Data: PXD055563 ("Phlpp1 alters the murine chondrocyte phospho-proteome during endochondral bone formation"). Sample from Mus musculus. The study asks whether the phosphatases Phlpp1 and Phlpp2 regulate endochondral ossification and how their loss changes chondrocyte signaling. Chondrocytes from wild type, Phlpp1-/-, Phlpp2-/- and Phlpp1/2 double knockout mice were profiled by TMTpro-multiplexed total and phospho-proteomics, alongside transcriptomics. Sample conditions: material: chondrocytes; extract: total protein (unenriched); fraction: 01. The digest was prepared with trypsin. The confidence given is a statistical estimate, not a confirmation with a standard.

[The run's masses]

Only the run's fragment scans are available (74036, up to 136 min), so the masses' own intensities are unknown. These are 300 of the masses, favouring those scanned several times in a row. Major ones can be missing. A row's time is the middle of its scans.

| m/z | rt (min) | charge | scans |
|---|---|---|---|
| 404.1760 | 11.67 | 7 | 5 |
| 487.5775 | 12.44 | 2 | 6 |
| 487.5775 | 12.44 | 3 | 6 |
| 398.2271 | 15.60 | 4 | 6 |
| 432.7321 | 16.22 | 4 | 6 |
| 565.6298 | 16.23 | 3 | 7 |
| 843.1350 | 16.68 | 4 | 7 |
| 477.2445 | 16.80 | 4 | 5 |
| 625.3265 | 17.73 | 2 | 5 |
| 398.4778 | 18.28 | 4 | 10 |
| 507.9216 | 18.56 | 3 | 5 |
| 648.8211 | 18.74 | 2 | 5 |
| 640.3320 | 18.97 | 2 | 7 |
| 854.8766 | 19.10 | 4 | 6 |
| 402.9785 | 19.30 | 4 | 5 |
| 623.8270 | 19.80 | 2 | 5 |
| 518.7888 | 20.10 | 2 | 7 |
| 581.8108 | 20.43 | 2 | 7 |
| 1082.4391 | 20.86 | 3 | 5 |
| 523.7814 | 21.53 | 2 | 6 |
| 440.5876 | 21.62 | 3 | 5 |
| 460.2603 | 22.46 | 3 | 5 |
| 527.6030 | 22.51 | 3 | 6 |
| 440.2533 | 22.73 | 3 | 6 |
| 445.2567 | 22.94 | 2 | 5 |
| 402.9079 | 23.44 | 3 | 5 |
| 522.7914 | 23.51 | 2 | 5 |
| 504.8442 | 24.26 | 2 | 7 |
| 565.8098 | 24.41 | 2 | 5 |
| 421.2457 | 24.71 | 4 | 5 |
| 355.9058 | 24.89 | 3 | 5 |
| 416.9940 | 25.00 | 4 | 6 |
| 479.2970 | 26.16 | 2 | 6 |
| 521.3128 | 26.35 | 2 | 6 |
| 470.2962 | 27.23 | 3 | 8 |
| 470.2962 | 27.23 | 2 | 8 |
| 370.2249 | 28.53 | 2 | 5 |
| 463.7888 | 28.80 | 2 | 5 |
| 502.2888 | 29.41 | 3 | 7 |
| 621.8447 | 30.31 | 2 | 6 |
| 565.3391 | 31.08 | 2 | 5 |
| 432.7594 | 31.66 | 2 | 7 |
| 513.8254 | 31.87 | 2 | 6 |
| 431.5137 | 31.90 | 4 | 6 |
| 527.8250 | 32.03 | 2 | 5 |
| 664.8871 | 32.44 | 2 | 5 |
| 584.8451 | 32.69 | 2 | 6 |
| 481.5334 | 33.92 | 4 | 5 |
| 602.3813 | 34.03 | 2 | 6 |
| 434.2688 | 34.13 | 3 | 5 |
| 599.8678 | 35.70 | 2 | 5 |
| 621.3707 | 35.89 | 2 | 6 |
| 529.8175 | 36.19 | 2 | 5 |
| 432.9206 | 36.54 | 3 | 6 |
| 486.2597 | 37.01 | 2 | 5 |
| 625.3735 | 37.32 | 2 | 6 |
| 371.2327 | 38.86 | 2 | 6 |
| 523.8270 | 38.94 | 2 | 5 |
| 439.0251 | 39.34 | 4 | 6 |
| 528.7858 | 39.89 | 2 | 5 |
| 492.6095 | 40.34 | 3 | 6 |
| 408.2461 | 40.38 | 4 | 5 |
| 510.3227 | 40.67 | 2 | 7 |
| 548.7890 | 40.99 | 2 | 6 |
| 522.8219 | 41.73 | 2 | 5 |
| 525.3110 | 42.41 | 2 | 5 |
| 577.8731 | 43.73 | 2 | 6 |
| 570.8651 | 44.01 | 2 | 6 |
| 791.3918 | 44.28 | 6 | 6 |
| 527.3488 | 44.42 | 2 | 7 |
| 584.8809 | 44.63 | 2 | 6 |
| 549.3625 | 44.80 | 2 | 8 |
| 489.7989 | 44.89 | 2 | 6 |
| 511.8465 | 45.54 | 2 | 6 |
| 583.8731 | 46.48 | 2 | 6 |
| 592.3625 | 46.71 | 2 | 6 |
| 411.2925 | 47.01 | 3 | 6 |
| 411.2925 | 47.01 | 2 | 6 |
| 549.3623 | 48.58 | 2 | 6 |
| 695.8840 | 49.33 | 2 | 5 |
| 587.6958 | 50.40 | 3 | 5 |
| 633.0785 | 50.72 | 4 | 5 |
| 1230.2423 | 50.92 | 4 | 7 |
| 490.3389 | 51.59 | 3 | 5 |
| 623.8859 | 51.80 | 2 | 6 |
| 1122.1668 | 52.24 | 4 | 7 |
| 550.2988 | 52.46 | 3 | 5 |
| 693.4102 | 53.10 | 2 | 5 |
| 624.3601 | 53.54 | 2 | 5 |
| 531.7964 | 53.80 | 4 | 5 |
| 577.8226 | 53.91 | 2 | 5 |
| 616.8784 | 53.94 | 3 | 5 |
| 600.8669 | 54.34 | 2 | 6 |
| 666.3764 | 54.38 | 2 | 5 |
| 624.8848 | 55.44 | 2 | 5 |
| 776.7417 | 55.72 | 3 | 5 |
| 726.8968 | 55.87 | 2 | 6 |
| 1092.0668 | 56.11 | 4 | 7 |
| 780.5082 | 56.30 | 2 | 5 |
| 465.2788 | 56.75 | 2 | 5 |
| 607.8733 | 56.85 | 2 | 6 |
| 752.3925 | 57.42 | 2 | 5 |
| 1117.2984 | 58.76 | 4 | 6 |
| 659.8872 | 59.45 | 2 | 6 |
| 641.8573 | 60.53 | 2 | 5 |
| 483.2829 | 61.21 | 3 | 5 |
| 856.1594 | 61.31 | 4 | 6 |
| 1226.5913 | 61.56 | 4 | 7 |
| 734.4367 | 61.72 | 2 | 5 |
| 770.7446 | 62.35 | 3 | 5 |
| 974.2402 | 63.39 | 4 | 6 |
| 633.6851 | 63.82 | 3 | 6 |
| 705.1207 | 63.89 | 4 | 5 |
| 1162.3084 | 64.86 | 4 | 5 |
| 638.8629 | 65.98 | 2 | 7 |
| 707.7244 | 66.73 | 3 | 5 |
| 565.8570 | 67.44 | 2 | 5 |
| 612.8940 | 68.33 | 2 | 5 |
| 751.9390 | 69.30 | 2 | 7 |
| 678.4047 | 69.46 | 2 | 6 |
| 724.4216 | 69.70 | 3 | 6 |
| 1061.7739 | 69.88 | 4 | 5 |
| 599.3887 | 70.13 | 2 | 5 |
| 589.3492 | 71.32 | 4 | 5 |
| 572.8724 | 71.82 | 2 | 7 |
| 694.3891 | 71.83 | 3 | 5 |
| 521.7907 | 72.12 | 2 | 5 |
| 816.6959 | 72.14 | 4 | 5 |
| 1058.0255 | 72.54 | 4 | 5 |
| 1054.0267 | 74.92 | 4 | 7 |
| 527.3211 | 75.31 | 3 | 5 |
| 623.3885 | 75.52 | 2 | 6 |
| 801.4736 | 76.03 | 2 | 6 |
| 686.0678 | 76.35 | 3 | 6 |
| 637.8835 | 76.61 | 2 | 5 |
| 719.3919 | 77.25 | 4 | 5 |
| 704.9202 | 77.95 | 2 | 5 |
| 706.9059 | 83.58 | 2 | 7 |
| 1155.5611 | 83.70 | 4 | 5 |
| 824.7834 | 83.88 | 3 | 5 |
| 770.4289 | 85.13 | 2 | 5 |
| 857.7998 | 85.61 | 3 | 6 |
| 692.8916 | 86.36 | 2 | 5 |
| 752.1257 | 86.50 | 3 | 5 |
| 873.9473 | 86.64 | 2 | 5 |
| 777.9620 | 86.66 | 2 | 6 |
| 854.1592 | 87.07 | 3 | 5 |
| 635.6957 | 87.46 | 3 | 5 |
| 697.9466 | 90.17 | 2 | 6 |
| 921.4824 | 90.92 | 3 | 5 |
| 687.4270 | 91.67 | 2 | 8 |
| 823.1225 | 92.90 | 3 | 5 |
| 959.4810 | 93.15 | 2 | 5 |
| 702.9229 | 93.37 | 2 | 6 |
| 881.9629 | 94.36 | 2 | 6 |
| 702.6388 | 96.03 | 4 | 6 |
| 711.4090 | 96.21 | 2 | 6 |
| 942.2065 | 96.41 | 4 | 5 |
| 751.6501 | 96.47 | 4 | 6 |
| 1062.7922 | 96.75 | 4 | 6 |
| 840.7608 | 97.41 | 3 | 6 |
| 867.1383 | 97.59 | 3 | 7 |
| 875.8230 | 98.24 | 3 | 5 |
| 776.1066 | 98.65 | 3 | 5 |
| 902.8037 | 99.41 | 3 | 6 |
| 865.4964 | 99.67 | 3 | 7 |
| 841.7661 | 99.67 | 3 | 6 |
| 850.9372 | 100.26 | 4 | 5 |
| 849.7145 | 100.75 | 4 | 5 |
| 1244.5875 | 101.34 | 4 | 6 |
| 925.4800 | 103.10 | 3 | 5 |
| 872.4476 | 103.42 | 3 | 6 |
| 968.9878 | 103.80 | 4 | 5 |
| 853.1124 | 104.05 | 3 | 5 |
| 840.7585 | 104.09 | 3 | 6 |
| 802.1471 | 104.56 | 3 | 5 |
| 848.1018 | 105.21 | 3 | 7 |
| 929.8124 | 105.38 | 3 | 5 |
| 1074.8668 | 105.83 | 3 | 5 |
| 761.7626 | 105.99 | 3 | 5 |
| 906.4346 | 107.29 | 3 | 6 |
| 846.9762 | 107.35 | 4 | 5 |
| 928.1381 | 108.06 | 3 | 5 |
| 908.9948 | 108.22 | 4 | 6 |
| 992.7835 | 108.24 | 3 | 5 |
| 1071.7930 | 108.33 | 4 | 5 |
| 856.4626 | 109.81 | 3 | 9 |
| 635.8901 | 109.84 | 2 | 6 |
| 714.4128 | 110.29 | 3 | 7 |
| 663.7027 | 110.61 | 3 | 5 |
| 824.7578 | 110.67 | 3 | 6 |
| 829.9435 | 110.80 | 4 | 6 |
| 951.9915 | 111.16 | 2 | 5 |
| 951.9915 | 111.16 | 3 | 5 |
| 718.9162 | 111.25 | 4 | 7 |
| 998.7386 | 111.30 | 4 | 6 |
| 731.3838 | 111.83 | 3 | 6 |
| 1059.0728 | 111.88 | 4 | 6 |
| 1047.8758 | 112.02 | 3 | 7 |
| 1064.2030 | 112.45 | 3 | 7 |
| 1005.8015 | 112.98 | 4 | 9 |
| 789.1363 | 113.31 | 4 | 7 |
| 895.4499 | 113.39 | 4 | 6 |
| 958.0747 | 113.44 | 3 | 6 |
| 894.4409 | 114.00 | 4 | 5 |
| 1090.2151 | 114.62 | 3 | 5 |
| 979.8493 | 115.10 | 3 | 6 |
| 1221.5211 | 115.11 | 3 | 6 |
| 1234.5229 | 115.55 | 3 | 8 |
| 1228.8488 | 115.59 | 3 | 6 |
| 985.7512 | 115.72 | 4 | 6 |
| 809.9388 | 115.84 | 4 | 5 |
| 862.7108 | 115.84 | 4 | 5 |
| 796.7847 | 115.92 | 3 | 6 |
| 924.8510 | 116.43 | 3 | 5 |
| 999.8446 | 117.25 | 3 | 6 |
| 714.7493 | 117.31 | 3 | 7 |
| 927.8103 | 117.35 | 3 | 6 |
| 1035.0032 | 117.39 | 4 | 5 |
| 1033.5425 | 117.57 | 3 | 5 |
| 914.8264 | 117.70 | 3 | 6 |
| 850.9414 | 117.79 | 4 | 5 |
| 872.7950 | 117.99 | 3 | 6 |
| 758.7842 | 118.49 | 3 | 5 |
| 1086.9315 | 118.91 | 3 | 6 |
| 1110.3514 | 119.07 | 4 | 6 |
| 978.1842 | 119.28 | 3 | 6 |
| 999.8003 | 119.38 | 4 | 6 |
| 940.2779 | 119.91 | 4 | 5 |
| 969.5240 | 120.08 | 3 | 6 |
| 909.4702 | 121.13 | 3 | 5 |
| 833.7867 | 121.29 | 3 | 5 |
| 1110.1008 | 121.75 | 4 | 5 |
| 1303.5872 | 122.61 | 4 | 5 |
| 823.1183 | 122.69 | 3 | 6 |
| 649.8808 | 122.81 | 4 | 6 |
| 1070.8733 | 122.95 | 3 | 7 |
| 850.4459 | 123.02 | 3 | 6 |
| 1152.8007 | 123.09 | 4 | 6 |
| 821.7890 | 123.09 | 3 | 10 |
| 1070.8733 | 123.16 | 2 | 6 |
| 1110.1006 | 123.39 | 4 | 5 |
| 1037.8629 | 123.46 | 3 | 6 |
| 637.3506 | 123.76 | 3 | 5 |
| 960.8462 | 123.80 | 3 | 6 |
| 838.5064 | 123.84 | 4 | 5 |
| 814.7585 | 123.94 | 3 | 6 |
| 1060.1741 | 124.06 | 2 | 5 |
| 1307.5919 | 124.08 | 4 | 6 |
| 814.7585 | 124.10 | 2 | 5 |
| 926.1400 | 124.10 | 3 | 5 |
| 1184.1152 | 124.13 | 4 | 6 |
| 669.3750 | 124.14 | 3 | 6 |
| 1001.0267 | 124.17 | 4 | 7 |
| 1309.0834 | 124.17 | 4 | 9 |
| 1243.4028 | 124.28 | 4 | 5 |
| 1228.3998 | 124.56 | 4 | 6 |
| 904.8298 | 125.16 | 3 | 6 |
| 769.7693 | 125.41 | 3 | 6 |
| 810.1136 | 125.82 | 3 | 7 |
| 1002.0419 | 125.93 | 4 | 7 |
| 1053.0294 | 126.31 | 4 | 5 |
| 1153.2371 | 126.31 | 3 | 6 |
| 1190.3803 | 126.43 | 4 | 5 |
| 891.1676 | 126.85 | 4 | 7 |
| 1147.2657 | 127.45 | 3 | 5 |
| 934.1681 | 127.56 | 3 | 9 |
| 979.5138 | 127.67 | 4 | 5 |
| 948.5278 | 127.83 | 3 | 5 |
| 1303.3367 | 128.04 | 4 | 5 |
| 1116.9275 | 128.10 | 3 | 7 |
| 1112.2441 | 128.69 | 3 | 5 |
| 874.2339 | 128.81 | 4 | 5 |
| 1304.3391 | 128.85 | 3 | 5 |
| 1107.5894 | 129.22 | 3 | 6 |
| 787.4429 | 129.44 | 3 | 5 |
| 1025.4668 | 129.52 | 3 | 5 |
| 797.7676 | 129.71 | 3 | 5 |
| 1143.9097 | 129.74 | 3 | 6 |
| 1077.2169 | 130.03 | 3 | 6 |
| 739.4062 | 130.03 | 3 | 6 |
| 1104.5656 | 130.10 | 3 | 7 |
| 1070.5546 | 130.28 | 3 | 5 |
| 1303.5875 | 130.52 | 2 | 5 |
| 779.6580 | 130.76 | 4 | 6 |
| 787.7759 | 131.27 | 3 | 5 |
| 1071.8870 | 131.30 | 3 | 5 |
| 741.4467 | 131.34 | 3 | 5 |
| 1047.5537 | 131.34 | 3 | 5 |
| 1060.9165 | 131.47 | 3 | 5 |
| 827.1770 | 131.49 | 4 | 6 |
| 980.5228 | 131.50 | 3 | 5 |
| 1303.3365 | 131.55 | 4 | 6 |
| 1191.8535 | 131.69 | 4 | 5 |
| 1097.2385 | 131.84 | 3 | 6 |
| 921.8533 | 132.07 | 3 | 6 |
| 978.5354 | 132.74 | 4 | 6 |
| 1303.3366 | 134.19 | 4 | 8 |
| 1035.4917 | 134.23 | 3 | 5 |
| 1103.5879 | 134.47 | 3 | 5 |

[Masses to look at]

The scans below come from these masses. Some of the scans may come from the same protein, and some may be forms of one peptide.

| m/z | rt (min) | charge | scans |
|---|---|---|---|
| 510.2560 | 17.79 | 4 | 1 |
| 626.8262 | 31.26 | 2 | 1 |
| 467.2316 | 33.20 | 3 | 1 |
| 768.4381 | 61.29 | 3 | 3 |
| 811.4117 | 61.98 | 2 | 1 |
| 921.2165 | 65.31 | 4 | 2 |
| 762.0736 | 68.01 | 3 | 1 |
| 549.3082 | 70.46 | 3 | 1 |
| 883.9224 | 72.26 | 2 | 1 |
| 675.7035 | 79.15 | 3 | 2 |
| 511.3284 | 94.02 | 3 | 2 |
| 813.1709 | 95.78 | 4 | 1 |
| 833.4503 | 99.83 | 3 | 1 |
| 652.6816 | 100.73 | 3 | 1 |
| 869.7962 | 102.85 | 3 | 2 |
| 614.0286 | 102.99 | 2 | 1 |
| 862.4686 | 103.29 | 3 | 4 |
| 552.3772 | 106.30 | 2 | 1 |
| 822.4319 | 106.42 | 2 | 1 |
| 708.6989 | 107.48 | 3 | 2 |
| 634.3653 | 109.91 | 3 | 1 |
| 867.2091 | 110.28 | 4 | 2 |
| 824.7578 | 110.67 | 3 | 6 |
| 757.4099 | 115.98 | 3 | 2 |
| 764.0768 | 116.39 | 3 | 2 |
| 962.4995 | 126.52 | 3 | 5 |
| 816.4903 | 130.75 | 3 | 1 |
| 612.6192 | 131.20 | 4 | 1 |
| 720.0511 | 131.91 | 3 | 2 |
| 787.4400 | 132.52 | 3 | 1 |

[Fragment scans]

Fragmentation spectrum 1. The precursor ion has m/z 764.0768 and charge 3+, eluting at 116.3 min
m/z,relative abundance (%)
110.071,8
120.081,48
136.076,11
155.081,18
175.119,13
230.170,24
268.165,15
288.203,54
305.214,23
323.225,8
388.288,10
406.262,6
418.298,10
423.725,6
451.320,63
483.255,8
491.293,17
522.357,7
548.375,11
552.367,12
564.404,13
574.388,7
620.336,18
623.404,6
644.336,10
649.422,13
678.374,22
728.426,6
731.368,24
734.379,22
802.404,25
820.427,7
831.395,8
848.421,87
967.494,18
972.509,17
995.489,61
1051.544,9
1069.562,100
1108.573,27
Fragment annotation:
y1	175.12
y2	288.20
y6	644.34
y7	731.37
y8	802.40
y10	972.51
y11	1069.56
b1	491.29
b2	620.34
b3	734.38
b4	848.42
b5	995.49
b6	1108.57
y4-17	483.26
y11-18	1051.54
b4-17	831.40
a4	820.43
a5	967.49
internal-PG	155.08
internal-IPG	268.17
Imm-F	120.08
tag ion	305.21
Shortlist:
  [TMTpro]-WENNFLIPGLASGSPDLR | 0.99

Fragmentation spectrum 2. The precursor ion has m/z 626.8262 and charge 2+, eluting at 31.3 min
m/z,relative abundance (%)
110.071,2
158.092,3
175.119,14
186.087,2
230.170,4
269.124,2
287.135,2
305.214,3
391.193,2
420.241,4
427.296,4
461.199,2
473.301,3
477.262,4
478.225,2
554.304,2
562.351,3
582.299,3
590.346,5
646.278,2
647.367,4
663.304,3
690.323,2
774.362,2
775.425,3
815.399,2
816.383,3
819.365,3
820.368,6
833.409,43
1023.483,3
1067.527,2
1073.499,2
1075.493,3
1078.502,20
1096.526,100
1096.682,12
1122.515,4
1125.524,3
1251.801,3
Fragment annotation:
y1	175.12
y3	391.19
y4	478.23
y6	663.30
y8	833.41
b1	420.24
b2	477.26
b3	590.35
b4	647.37
b5	775.43
y1-17	158.09
y2-17	287.14
y4-17	461.20
y6-17	646.28
y8-18	815.40
y8-17	816.38
a3	562.35
tag ion	305.21
Shortlist:
  [TMTpro]-DGLGQSSER | 0.99

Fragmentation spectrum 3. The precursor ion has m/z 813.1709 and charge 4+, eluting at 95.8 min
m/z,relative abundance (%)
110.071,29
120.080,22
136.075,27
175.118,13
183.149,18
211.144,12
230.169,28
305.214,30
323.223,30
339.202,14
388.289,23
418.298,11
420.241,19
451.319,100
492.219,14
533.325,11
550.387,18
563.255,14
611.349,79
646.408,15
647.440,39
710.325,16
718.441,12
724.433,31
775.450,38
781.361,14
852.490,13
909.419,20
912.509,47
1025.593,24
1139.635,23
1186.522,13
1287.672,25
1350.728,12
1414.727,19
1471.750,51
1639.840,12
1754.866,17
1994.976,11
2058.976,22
Fragment annotation:
y1	451.32
y2	611.35
y3	724.43
y4	852.49
b1	420.24
b2	533.33
b3	646.41
b4	775.45
b5	912.51
b6	1025.59
b7	1139.64
b10	1414.73
b11	1471.75
b13	1639.84
b14	1754.87
b10-64	1350.73
internal-PL-28	183.15
internal-PL	211.14
internal-PLQ	339.20
Imm-H	110.07
tag ion	305.21
Shortlist:
  [TMTpro]-DIIEHLNM[Oxidation]AGGPADTSDPLQQIC[Carbamidomethyl]K[TMTpro] at M+2 | 0.98

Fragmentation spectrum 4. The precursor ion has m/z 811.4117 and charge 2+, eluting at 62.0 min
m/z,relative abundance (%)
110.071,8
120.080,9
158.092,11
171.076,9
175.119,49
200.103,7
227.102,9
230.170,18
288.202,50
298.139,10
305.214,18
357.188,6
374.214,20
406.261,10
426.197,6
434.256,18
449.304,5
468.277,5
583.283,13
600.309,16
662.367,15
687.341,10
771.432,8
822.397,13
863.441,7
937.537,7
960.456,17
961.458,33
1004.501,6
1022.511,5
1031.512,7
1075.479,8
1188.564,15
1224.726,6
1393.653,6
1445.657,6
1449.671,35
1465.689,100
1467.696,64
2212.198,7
Fragment annotation:
y1	175.12
y3	374.21
y5	600.31
y6	687.34
y8	960.46
y9	1075.48
y10	1188.56
b1	434.26
b3	662.37
b4	822.40
b6	1022.51
y1-17	158.09
y3-17	357.19
y5-17	583.28
b6-18	1004.50
a1	406.26
internal-PEA	298.14
internal-PEAQ	426.20
tag ion	305.21
Shortlist:
  [TMTpro]-EIDC[Carbamidomethyl]LSPEAQR | 0.99

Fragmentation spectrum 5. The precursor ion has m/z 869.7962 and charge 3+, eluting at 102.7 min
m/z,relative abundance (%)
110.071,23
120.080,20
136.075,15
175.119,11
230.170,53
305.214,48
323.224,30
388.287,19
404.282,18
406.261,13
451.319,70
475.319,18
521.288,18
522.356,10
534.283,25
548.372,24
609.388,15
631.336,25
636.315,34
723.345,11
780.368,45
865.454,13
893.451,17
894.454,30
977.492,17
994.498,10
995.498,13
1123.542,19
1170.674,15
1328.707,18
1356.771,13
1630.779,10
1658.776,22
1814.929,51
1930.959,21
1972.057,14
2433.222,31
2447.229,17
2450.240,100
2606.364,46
Fragment annotation: no ion series assigned
Shortlist: none found

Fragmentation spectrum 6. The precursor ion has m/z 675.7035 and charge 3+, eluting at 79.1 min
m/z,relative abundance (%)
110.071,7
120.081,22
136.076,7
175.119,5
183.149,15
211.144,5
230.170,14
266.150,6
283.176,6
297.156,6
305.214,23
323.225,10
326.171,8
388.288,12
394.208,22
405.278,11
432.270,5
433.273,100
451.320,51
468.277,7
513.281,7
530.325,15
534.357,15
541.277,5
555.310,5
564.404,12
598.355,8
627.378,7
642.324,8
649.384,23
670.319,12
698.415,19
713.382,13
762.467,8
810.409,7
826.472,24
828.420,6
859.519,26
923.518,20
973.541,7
Fragment annotation:
y1	451.32
y2	598.36
y3	713.38
y5	923.52
b1	433.27
b2	530.33
b3	627.38
b4	698.42
b5	826.47
b6	973.54
y2-64	534.36
y3-64	649.38
y4-64	762.47
y5-64	859.52
a1	405.28
internal-PL-28	183.15
internal-PL	211.14
internal-PPA	266.15
internal-PAQ	297.16
internal-PLD	326.17
internal-PPAQ	394.21
internal-PPAQF	541.28
internal-PPAQFE	670.32
Imm-F	120.08
tag ion	305.21
Shortlist:
  [TMTpro]-QPPAQFEPLDM[Oxidation]K[TMTpro] | 0.99

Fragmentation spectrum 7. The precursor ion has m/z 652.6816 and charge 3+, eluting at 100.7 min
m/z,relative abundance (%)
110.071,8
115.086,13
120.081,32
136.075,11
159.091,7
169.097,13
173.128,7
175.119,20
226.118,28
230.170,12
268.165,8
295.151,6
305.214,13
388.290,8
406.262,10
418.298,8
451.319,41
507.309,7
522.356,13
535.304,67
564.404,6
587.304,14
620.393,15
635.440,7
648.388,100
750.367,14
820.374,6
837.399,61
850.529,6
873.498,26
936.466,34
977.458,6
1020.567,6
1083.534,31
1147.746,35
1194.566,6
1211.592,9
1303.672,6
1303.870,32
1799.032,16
Fragment annotation:
y1	175.12
y4	587.30
y5	750.37
y6	837.40
y7	936.47
y8	1083.53
y9	1211.59
b1	406.26
b2	535.30
b3	648.39
b5	873.50
b6	1020.57
y2-17	295.15
y6-17	820.37
y9-17	1194.57
a2	507.31
a3	620.39
internal-PQ	226.12
Imm-H	110.07
Imm-F	120.08
Imm-Y	136.08
tag ion	305.21
Shortlist:
  [TMTpro]-TELPQFVSYFQHR | 0.99

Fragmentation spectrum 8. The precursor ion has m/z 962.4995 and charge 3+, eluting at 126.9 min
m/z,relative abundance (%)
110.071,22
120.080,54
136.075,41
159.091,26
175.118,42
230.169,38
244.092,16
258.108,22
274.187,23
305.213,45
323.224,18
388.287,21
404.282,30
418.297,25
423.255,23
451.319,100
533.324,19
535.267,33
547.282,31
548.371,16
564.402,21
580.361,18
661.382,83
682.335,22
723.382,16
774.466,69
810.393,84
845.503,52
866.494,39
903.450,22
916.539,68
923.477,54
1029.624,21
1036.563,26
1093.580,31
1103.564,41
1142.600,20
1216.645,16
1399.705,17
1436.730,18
Fragment annotation:
y1	175.12
y2	274.19
y5	547.28
y8	903.45
y10	1103.56
y11	1216.65
y13	1436.73
b2	535.27
b3	682.34
b4	810.39
b5	923.48
b6	1036.56
b7	1093.58
Imm-F	120.08
Imm-Y	136.08
tag ion	305.21
Shortlist:
  [TMTpro]-N[Deamidated]DFQLIGIQDGYLSLLQDSGEVR | 0.95

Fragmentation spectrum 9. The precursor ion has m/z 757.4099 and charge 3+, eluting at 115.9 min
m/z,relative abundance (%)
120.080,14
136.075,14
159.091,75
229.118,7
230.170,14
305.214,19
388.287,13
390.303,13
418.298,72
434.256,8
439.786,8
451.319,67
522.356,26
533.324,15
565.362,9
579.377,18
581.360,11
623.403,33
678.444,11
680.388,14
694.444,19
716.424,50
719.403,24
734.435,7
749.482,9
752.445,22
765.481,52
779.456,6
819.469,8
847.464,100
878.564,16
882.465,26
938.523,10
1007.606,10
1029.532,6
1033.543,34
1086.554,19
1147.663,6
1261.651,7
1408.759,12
Fragment annotation:
y1	451.32
y2	522.36
y3	623.40
y4	752.45
y5	938.52
b1	418.30
b4	716.42
b5	847.46
b6	1033.54
b8	1261.65
y4-18	734.44
a1	390.30
a5	819.47
internal-VE	229.12
Imm-W	159.09
tag ion	305.21
Shortlist:
  [TMTpro]-IPSNMWVEAWETAK[TMTpro] | 0.99

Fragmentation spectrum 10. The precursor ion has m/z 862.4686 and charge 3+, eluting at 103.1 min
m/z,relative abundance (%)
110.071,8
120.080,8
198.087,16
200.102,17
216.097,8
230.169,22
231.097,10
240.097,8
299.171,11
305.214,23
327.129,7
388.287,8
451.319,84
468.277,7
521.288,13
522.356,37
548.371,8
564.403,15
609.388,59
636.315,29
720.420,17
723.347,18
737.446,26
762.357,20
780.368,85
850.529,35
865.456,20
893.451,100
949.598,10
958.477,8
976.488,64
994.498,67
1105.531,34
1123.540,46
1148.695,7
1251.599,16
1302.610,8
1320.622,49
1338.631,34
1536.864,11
Fragment annotation:
y1	451.32
y2	522.36
y3	609.39
y4	737.45
y5	850.53
y6	949.60
y8	1148.70
b2	521.29
b3	636.32
b4	723.35
b5	780.37
b6	893.45
b7	994.50
b8	1123.54
b9	1251.60
b10	1338.63
y4-17	720.42
b5-18	762.36
b7-18	976.49
b8-18	1105.53
b10-18	1320.62
a6	865.46
internal-QS-18	198.09
internal-AQ	200.10
internal-QS	216.10
internal-TE	231.10
internal-VAQ	299.17
tag ion	305.21
Shortlist:
  [TMTpro]-TDDSGLTEQSVAQVLQSAK[TMTpro] | 0.99

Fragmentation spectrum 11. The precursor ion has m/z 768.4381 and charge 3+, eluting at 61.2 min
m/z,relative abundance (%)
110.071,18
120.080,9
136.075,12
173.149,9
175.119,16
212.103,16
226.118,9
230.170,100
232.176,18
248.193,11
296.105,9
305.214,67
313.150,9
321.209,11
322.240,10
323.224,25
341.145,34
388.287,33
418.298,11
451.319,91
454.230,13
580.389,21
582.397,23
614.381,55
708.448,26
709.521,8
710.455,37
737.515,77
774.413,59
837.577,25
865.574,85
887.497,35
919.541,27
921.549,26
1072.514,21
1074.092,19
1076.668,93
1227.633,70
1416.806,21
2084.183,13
Fragment annotation:
y1	451.32
y2	614.38
y3	774.41
y4	887.50
y8	1227.63
b1	737.52
b2	865.57
b4	1076.67
b8	1416.81
a1	709.52
a2	837.58
internal-PN	212.10
internal-QP	226.12
internal-PGGE	341.15
internal-PGGEL	454.23
Imm-Y	136.08
tag ion	305.21
Shortlist:
  [TMTpro]-K[TMTpro]QPNPGGELC[Carbamidomethyl]YK[TMTpro] | 0.99

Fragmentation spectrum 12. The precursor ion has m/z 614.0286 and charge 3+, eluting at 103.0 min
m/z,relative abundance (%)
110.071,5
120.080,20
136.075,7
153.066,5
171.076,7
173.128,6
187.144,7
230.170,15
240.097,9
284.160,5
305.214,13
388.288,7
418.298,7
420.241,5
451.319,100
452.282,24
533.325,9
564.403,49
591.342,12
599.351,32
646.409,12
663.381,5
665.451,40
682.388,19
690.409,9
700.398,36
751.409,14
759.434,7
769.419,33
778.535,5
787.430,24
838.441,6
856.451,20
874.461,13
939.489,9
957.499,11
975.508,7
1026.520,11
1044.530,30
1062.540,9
Fragment annotation:
y1	451.32
y2	564.40
y3	665.45
y4	778.54
b1	452.28
b2	599.35
b3	700.40
b4	787.43
b5	874.46
b6	975.51
b7	1062.54
b3-18	682.39
b4-18	769.42
b5-18	856.45
b6-18	957.50
b7-18	1044.53
a4	759.43
Imm-F	120.08
tag ion	305.21
Shortlist:
  [TMTpro]-FFTSSTSLTLK[TMTpro] | 0.99

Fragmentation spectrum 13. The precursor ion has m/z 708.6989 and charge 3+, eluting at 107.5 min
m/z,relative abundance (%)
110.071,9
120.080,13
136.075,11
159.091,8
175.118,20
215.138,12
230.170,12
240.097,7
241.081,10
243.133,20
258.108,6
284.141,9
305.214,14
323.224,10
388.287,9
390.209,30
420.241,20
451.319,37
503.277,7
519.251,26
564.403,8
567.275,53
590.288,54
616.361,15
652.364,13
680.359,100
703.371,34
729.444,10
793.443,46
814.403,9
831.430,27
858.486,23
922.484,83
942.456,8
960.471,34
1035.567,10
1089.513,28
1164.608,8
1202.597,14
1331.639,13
Fragment annotation:
y1	175.12
y3	390.21
y4	519.25
y5	590.29
y6	703.37
y7	831.43
y8	960.47
y9	1089.51
y10	1202.60
y11	1331.64
b1	420.24
b2	567.28
b3	680.36
b4	793.44
b5	922.48
b6	1035.57
b7	1164.61
y7-17	814.40
y8-18	942.46
b2-64	503.28
b3-64	616.36
b4-64	729.44
b5-64	858.49
a3	652.36
internal-LE-28	215.14
internal-EQ-18	240.10
internal-LE	243.13
internal-EQ	258.11
tag ion	305.21
Shortlist:
  [TMTpro]-DM[Oxidation]LLELEEQLAESQR | 0.99

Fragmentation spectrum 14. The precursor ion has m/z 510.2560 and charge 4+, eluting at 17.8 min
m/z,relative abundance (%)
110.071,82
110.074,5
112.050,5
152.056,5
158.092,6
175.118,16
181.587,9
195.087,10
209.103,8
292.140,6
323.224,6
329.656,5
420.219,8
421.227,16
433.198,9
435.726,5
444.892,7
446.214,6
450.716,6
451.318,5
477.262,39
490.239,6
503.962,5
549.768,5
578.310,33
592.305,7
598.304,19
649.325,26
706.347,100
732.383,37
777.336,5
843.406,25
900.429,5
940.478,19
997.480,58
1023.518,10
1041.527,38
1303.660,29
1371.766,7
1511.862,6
Fragment annotation:
y1	175.12
y4	420.22
y6	592.31
y7	649.33
y8	706.35
y9	843.41
y10	900.43
y10^2	450.72
y11	997.48
y12^2	549.77
b2	477.26
b3	578.31
b5	732.38
b7	940.48
b8	1041.53
b10^2	598.30
b11^3	444.89
y1-17	158.09
y11-18^2	490.24
b8-18	1023.52
internal-GH	195.09
internal-HA	209.10
internal-PGH	292.14
Imm-H	110.07
Shortlist:
  [TMTpro]-GDTPGHATPGHGGATSSAR | 0.99

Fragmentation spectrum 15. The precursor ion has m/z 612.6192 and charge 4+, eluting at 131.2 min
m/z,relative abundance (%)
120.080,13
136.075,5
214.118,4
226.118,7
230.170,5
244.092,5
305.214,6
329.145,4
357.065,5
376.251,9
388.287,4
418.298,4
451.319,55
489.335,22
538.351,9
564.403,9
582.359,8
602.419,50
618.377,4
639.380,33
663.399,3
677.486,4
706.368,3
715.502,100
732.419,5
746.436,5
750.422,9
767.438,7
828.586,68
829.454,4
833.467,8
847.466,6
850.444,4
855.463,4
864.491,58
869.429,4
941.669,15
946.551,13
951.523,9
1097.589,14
Fragment annotation:
y1	451.32
y2	582.36
y3	639.38
y4	767.44
y5	864.49
y6	951.52
b1	376.25
b2	489.34
b3	602.42
b4	715.50
b5	828.59
b6	941.67
y5-17	847.47
internal-VGG	214.12
internal-PQ	226.12
internal-DQ	244.09
internal-GGVD	329.15
tag ion	305.21
Shortlist:
  [TMTpro]-ALLLLLVGGVDQSPQGMK[TMTpro] | 0.99

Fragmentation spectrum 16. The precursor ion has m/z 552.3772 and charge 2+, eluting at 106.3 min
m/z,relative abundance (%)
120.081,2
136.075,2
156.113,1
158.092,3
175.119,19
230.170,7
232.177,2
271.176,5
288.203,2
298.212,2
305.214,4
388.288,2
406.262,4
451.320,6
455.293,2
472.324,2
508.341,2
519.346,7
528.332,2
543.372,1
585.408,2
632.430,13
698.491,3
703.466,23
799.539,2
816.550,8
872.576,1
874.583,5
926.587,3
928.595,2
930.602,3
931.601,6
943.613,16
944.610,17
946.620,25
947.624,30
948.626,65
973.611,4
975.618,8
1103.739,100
Fragment annotation:
y1	175.12
y2	288.20
y4	472.32
y5	585.41
y6	698.49
b1	406.26
b2	519.35
b3	632.43
b4	703.47
b5	816.55
y1-17	158.09
y2-17	271.18
y4-17	455.29
precursor-18^2	543.37
precursor	1103.74
internal-LLA	298.21
tag ion	305.21
Shortlist:
  [TMTpro]-TLLAILR | 0.95

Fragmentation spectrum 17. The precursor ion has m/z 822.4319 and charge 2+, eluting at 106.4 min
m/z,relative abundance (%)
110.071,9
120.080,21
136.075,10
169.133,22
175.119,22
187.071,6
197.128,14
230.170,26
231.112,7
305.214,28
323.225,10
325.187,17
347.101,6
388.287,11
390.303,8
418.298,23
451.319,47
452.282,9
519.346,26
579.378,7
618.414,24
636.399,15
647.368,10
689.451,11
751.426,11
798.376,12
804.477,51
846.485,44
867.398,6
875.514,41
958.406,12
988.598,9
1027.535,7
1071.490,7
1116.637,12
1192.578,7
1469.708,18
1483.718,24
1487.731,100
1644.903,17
Fragment annotation:
y1	175.12
y7	846.49
y10	1192.58
b1	452.28
b4	798.38
b5	958.41
b6	1071.49
Imm-F	120.08
tag ion	305.21
Shortlist:
  [TMTpro]-FC[Carbamidomethyl]ADC[Carbamidomethyl]IITALR | 0.99

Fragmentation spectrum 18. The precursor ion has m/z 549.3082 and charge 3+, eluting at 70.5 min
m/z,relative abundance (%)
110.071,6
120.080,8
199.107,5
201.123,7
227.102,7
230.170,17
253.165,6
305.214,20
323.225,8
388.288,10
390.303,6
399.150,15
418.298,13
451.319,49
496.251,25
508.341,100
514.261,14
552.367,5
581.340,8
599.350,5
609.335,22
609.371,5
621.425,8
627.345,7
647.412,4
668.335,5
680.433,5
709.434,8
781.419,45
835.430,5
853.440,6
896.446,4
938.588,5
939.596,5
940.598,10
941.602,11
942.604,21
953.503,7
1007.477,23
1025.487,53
Fragment annotation:
y1	451.32
y2	508.34
y3	621.43
b4	514.26
b5	627.35
b7	853.44
b9	1025.49
b4-18	496.25
b5-18	609.34
b7-18	835.43
b9-18	1007.48
a5	599.35
internal-PE-28	199.11
internal-PE	227.10
internal-PEGD	399.15
tag ion	305.21
Shortlist:
  EDLRLPEGDLGK[TMTpro] | 0.99

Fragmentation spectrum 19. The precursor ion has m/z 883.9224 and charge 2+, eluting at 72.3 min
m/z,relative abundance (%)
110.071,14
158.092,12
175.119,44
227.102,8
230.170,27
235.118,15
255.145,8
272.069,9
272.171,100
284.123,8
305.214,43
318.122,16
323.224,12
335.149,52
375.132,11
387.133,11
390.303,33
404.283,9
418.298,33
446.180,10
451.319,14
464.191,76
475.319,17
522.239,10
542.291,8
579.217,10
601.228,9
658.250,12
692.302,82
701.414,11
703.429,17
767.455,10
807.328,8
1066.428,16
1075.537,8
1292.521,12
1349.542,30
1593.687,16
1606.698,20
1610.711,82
Fragment annotation:
y1	175.12
y2	335.15
y3	464.19
y4	579.22
y5	692.30
y6	807.33
y8	1066.43
y10	1292.52
y11	1349.54
b1	418.30
b2	475.32
b4	701.41
b7	1075.54
y1-17	158.09
y2-17	318.12
y3-18	446.18
a1	390.30
internal-PE	227.10
internal-GPE	284.12
internal-C[Carbamidomethyl]VD	375.13
internal-PEC[Carbamidomethyl]	387.13
internal-PEC[Carbamidomethyl]VD	601.23
tag ion	305.21
Shortlist:
  [TMTpro]-IGPEC[Carbamidomethyl]VDIDEC[Carbamidomethyl]R | 0.99

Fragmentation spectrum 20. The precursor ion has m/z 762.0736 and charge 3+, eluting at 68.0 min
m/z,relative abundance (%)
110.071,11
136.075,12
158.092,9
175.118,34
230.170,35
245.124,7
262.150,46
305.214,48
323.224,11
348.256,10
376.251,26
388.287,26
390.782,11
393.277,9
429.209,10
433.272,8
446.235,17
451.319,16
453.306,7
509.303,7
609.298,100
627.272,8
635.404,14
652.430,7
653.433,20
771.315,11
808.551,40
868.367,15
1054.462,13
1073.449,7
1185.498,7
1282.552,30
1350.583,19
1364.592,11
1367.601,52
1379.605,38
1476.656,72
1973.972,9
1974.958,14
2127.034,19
Fragment annotation:
y1	175.12
y2	262.15
y4	446.24
y5	609.30
y9	1054.46
y10	1185.50
y11	1282.55
y12	1379.61
y13	1476.66
b1	376.25
b2	808.55
b3^2	453.31
y1-17	158.09
y2-17	245.12
y4-17	429.21
a1	348.26
Imm-Y	136.08
tag ion	305.21
Shortlist:
  [TMTpro]-AK[TMTpro]PPPMGLC[Carbamidomethyl]DYPSSR | 0.99

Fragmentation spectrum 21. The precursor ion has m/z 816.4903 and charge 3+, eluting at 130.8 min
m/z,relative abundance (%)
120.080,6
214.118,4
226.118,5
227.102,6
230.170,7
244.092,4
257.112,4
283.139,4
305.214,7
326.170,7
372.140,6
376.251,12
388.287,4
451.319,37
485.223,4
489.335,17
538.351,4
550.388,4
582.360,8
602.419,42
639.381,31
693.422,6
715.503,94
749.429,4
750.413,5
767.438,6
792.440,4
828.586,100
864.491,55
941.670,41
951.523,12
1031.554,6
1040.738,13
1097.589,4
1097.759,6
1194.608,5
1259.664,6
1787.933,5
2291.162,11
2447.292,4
The same neutral mass as scan 15, at another charge and at about the same time. The peaks in common include scan 15's b5, b6, y1, y2, y3, y4, y5 and y6.
Fragment annotation:
y1	451.32
y2	582.36
y3	639.38
y4	767.44
y5	864.49
y6	951.52
y8	1194.61
b1	376.25
b2	489.34
b3	602.42
b4	715.50
b5	828.59
b6	941.67
b7	1040.74
b8	1097.76
y4-18	749.43
y4-17	750.41
internal-VGG	214.12
internal-PQ	226.12
internal-DQ	244.09
internal-PQG	283.14
tag ion	305.21
Shortlist:
  [TMTpro]-ALLLLLVGGVDQSPQGMK[TMTpro] | 0.99

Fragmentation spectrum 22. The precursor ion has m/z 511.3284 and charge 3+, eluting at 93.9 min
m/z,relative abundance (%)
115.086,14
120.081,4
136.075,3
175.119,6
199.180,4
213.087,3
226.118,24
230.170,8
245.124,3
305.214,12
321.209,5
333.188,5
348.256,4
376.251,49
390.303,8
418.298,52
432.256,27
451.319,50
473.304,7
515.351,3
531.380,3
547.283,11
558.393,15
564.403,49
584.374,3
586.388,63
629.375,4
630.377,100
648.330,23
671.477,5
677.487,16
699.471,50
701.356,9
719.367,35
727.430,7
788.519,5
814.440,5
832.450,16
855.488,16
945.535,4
Fragment annotation:
y1	451.32
y2	564.40
y3	677.49
b1	418.30
b2	515.35
b3	630.38
b4	727.43
b5	855.49
y4-17	788.52
a1	390.30
internal-PD	213.09
internal-PQ	226.12
tag ion	305.21
Shortlist:
  [TMTpro]-LPDPQILK[TMTpro] | 0.99

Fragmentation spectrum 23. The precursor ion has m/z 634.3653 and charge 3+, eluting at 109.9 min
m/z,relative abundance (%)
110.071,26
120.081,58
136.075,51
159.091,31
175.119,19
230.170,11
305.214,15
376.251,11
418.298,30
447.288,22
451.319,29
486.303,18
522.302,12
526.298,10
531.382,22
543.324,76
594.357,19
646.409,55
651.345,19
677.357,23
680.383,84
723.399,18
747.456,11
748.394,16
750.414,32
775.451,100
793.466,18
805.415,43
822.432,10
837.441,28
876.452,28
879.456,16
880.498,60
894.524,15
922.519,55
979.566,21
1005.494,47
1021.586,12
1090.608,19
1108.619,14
Fragment annotation:
y1	175.12
y4	486.30
y5	543.32
y6	680.38
y7	793.47
y8	880.50
y9	979.57
b1	418.30
b2	531.38
b3	646.41
b4	775.45
b5	922.52
b6	1021.59
b7	1108.62
y5-17	526.30
b7-18	1090.61
a4	747.46
a5	894.52
Imm-H	110.07
Imm-F	120.08
tag ion	305.21
Shortlist:
  [TMTpro]-LLDEFVSLHGPTLR | 0.99

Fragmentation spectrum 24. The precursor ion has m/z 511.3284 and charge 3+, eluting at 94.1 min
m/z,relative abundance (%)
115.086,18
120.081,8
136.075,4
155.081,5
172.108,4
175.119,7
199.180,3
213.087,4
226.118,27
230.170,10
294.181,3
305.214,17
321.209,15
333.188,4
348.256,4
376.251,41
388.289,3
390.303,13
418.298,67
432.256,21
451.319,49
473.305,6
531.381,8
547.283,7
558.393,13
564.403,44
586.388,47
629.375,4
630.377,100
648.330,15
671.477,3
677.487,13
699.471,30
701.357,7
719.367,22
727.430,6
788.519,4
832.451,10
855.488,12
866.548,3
Same precursor as scan 22 and at about the same time. The peaks in common include that scan's b1, b3, b4, b5, y1, y2 and y3.
Fragment annotation:
y1	451.32
y2	564.40
y3	677.49
b1	418.30
b3	630.38
b4	727.43
b5	855.49
y4-17	788.52
a1	390.30
internal-PD	213.09
internal-PQ	226.12
tag ion	305.21
Shortlist:
  [TMTpro]-LPDPQILK[TMTpro] | 0.99

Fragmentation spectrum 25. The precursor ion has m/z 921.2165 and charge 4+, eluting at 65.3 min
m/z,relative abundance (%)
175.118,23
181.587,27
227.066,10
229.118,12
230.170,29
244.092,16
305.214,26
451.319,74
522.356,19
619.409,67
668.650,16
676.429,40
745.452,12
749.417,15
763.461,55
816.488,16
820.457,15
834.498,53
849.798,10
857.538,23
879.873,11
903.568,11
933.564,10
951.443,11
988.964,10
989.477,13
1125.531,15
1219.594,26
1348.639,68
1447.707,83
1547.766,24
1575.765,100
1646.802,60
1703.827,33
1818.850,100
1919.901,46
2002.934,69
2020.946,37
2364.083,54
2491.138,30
Fragment annotation:
y1	451.32
y2	522.36
y3	619.41
y4	676.43
y5	763.46
y6	834.50
y7	933.56
b9	1219.59
b10	1348.64
b11	1447.71
b12	1575.77
b13	1646.80
b14	1703.83
b15	1818.85
b16	1919.90
b17	2020.95
b20	2364.08
y5-18	745.45
y6-18	816.49
b16-18^2	951.44
b17-18	2002.93
a12	1547.77
internal-EV	229.12
internal-DQ	244.09
tag ion	305.21
Shortlist:
  [TMTpro]-GTGGNQREDEVQAGDTTVEDQVGTVASGPAK[TMTpro] | 0.99

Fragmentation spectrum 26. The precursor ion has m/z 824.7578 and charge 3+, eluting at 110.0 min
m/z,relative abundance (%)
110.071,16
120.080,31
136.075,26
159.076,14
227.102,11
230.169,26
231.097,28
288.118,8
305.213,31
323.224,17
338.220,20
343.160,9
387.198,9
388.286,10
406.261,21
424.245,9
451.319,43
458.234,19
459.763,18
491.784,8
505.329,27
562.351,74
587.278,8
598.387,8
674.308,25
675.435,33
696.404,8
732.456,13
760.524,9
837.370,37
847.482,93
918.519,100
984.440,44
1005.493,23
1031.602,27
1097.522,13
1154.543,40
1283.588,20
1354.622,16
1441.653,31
Fragment annotation:
y2	231.10
y3	387.20
y4	458.23
y5	587.28
y6	674.31
y7	837.37
y8	984.44
y9	1097.52
y10	1154.54
y11	1283.59
y12	1354.62
y13	1441.65
b1	406.26
b2	505.33
b3	562.35
b4	675.44
b5	732.46
b6	847.48
b7	918.52
b8	1031.60
internal-SA	159.08
internal-SAE	288.12
internal-GLGD	343.16
Imm-F	120.08
Imm-Y	136.08
tag ion	305.21
Shortlist:
  [TMTpro]-TVGLGDAISAEGLFYSEARPD | 0.99

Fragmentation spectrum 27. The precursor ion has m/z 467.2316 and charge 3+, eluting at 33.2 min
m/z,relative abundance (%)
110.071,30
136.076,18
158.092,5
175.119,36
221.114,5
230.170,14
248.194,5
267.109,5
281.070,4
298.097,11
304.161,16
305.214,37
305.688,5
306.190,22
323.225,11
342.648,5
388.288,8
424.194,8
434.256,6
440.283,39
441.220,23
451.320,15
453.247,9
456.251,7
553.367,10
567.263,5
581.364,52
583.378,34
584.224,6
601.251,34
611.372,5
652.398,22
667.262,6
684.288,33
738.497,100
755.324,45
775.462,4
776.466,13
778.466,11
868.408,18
Fragment annotation:
y1	175.12
y2	304.16
y3	441.22
y3^2	221.11
y4	601.25
b2	581.36
b3	652.40
y1-17	158.09
y3-17	424.19
y4-17	584.22
y5-64	684.29
y6-64	755.32
y7-64	868.41
a1	440.28
a2	553.37
internal-HE	267.11
internal-C[Carbamidomethyl]H	298.10
Imm-H	110.07
Imm-Y	136.08
tag ion	305.21
Shortlist:
  [TMTpro]-YIAM[Oxidation]C[Carbamidomethyl]HER | 0.99

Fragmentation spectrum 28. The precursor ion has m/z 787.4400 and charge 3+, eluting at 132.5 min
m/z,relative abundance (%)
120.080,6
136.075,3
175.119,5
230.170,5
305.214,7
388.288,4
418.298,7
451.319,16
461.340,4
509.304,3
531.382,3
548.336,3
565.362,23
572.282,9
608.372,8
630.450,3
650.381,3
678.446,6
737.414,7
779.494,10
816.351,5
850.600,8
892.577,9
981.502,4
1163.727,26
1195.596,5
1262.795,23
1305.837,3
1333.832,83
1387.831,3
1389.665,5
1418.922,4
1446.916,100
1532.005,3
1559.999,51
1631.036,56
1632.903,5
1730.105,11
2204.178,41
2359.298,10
Fragment annotation:
y1	175.12
y4	572.28
y6	816.35
b1	418.30
b2	531.38
b3	630.45
Imm-Y	136.08
tag ion	305.21
Shortlist:
  [TMTpro]-ILVVIEPLLIDEDYYAR plus a sodium ion in place of a proton (+21.982 Da), site not determined | 0.40
  anything else | 0.60

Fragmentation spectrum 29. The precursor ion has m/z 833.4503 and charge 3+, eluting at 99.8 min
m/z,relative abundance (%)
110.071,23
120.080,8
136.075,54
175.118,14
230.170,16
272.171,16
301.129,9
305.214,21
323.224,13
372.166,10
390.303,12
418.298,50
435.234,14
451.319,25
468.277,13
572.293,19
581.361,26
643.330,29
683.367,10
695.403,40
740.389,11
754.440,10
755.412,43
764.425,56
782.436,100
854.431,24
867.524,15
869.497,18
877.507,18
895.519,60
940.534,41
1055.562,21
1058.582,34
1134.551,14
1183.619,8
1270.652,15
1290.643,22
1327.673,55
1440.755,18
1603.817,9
Fragment annotation:
y1	175.12
y2	272.17
y3	435.23
y4	572.29
y5	643.33
y7	869.50
y8	940.53
y9	1055.56
y10	1183.62
y11	1270.65
y12	1327.67
y13	1440.76
y14	1603.82
b1	418.30
b2	581.36
b3	695.40
b4	782.44
b5	895.52
b6	1058.58
b4-18	764.43
b5-18	877.51
a1	390.30
a4	754.44
a5	867.52
internal-HY	301.13
internal-AHY	372.17
Imm-H	110.07
Imm-Y	136.08
tag ion	305.21
Shortlist:
  [TMTpro]-IYNSIYIGSQDALIAHYPR | 0.99

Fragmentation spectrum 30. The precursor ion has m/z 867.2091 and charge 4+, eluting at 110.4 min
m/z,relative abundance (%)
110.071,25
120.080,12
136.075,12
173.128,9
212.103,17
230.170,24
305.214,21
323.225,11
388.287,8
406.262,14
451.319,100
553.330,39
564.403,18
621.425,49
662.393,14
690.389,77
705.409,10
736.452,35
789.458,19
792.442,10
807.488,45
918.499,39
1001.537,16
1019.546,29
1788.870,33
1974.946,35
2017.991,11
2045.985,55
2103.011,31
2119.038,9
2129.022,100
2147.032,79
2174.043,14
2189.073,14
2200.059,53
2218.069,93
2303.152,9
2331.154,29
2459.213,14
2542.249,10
Fragment annotation:
y1	451.32
y2	564.40
y3	621.43
y4	736.45
y5	807.49
b1	406.26
b2	553.33
b3	690.39
b4	789.46
b5	918.50
b6	1019.55
b12	1788.87
b13	1974.95
b14	2045.99
b15	2147.03
b16	2218.07
b17	2331.15
b18	2459.21
b6-18	1001.54
b15-18	2129.02
b16-18	2200.06
b19-18	2542.25
a3	662.39
a14	2017.99
a15	2119.04
a17	2303.15
Imm-H	110.07
Imm-F	120.08
tag ion	305.21
Shortlist:
  [TMTpro]-TFHVETPEEREEWATAIQTVADGLK[TMTpro] | 0.99

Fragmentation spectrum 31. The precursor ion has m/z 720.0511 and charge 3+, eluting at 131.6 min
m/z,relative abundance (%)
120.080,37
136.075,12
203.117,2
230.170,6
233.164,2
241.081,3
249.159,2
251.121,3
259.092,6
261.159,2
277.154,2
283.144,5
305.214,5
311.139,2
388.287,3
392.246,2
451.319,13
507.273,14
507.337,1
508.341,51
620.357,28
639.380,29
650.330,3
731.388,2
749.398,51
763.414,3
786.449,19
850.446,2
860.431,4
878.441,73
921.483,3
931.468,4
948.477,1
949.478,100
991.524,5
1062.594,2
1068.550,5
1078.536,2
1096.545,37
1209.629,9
Fragment annotation:
y1	451.32
y2	508.34
y3	639.38
y4	786.45
y6	1062.59
b1	392.25
b2	507.27
b3	620.36
b4	749.40
b5	878.44
b6	949.48
b7	1096.55
b8	1209.63
b4-18	731.39
b5-18	860.43
b6-18	931.47
b7-18	1078.54
a5	850.45
a6	921.48
a7	1068.55
internal-FL-28	233.16
internal-EE-18	241.08
internal-LY-28	249.16
internal-EE	259.09
internal-FL	261.16
internal-LY	277.15
internal-YF-28	283.14
internal-YF	311.14
Imm-F	120.08
Imm-Y	136.08
tag ion	305.21
Shortlist:
  [TMTpro]-SDLEEAFLYFMGK[TMTpro] | 0.99

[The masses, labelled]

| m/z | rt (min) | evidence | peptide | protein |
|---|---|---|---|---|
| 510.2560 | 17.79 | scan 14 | [TMTpro]-GDTPGHATPGHGGATSSAR | Sf3b1 |
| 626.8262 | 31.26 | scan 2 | [TMTpro]-DGLGQSSER | Lrrfip1 |
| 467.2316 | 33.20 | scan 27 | [TMTpro]-YIAM[Oxidation]C[Carbamidomethyl]HER | Mcm7 |
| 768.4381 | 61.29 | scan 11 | [TMTpro]-K[TMTpro]QPNPGGELC[Carbamidomethyl]YK[TMTpro] | Ttll12 |
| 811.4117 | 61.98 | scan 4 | [TMTpro]-EIDC[Carbamidomethyl]LSPEAQR | Lrrfip1 |
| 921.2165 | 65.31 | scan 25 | [TMTpro]-GTGGNQREDEVQAGDTTVEDQVGTVASGPAK[TMTpro] | Lrrfip1 |
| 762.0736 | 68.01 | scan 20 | [TMTpro]-AK[TMTpro]PPPMGLC[Carbamidomethyl]DYPSSR | Ttll12 |
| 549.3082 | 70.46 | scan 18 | EDLRLPEGDLGK[TMTpro] | Eif5a |
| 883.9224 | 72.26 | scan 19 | [TMTpro]-IGPEC[Carbamidomethyl]VDIDEC[Carbamidomethyl]R | Efemp2 |
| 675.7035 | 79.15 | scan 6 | [TMTpro]-QPPAQFEPLDM[Oxidation]K[TMTpro] | Mcm7 |
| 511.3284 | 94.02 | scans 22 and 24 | [TMTpro]-LPDPQILK[TMTpro] | Grn |
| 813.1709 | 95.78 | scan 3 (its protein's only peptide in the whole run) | [TMTpro]-DIIEHLNM[Oxidation]AGGPADTSDPLQQIC[Carbamidomethyl]K[TMTpro] at M+2 | Nup62 (rests on one peptide) |
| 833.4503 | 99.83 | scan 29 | [TMTpro]-IYNSIYIGSQDALIAHYPR | Sf3b1 |
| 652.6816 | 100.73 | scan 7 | [TMTpro]-TELPQFVSYFQHR | Ttll12 |
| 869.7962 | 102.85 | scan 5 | unknown | - |
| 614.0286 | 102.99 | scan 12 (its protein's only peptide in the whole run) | [TMTpro]-FFTSSTSLTLK[TMTpro] | Nup88 (rests on one peptide) |
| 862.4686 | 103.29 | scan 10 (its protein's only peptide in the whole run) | [TMTpro]-TDDSGLTEQSVAQVLQSAK[TMTpro] | Copz2 (rests on one peptide) |
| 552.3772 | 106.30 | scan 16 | [TMTpro]-TLLAILR | Mcm7 (or a close relative) |
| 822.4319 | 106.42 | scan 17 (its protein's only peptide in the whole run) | [TMTpro]-FC[Carbamidomethyl]ADC[Carbamidomethyl]IITALR | Rnf2 (rests on one peptide) |
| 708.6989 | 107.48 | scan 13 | [TMTpro]-DM[Oxidation]LLELEEQLAESQR | Lrrfip1 |
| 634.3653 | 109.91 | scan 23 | [TMTpro]-LLDEFVSLHGPTLR | Ttll12 |
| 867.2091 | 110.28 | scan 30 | [TMTpro]-TFHVETPEEREEWATAIQTVADGLK[TMTpro] | Akt1 |
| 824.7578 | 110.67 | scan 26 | [TMTpro]-TVGLGDAISAEGLFYSEARPD | Adpgk |
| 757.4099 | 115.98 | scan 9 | [TMTpro]-IPSNMWVEAWETAK[TMTpro] | Rab3gap1 |
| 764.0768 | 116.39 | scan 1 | [TMTpro]-WENNFLIPGLASGSPDLR | Rab3gap1 |
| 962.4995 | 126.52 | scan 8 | [TMTpro]-N[Deamidated]DFQLIGIQDGYLSLLQDSGEVR | Eif5a |
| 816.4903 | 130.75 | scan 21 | [TMTpro]-ALLLLLVGGVDQSPQGMK[TMTpro] | Mcm7 |
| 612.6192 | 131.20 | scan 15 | [TMTpro]-ALLLLLVGGVDQSPQGMK[TMTpro] | Mcm7 |
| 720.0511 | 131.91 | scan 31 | [TMTpro]-SDLEEAFLYFMGK[TMTpro] | Adpgk |
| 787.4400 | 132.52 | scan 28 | [TMTpro]-ILVVIEPLLIDEDYYAR + a sodium ion in place of a proton (+21.982 Da) (site open) (only a guess) | Sf3b1, if the peptide is right |

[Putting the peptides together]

- Scans 1 and 9: 2 peptides of Rab3 GTPase-activating protein catalytic subunit (Rab3gap1, Q80UJ7). These scans cover residues 491-508 and 731-744 of its 981 residues.
- Scans 2, 4, 13 and 25: 4 peptides of Leucine-rich repeat flightless-interacting protein 1 (Lrrfip1, Q3UZ39). These scans cover residues 11-21, 141-155, 402-432 and 447-455 of its 729 residues.
- Scans 6, 15, 16, 21 and 27: 4 peptides of DNA replication licensing factor MCM7 (Mcm7, Q61881). These scans cover residues 353-370, 546-557, 562-569 and 605-611 of its 719 residues. 1 of the peptides could also come from a close relative.
- Scans 7, 11, 20 and 23: 4 peptides of Tubulin--tyrosine ligase-like protein 12 (Ttll12, Q3UDE2). These scans cover residues 22-35, 84-95, 390-402 and 559-573 of its 639 residues.
- Scans 8 and 18: 2 peptides of Eukaryotic translation initiation factor 5A-1 (Eif5a, P63242). These scans cover residues 87-121 of its 154 residues.
- Scans 14 and 29: 2 peptides of Splicing factor 3B subunit 1 (Sf3b1, Q99NB9). These scans cover residues 271-289 and 1268-1286 of its 1304 residues. Scan 28 may belong here too.
- Scans 26 and 31: 2 peptides of ADP-dependent glucokinase (Adpgk, Q8VDL4). These scans cover residues 113-125 and 476-496 of its 496 residues.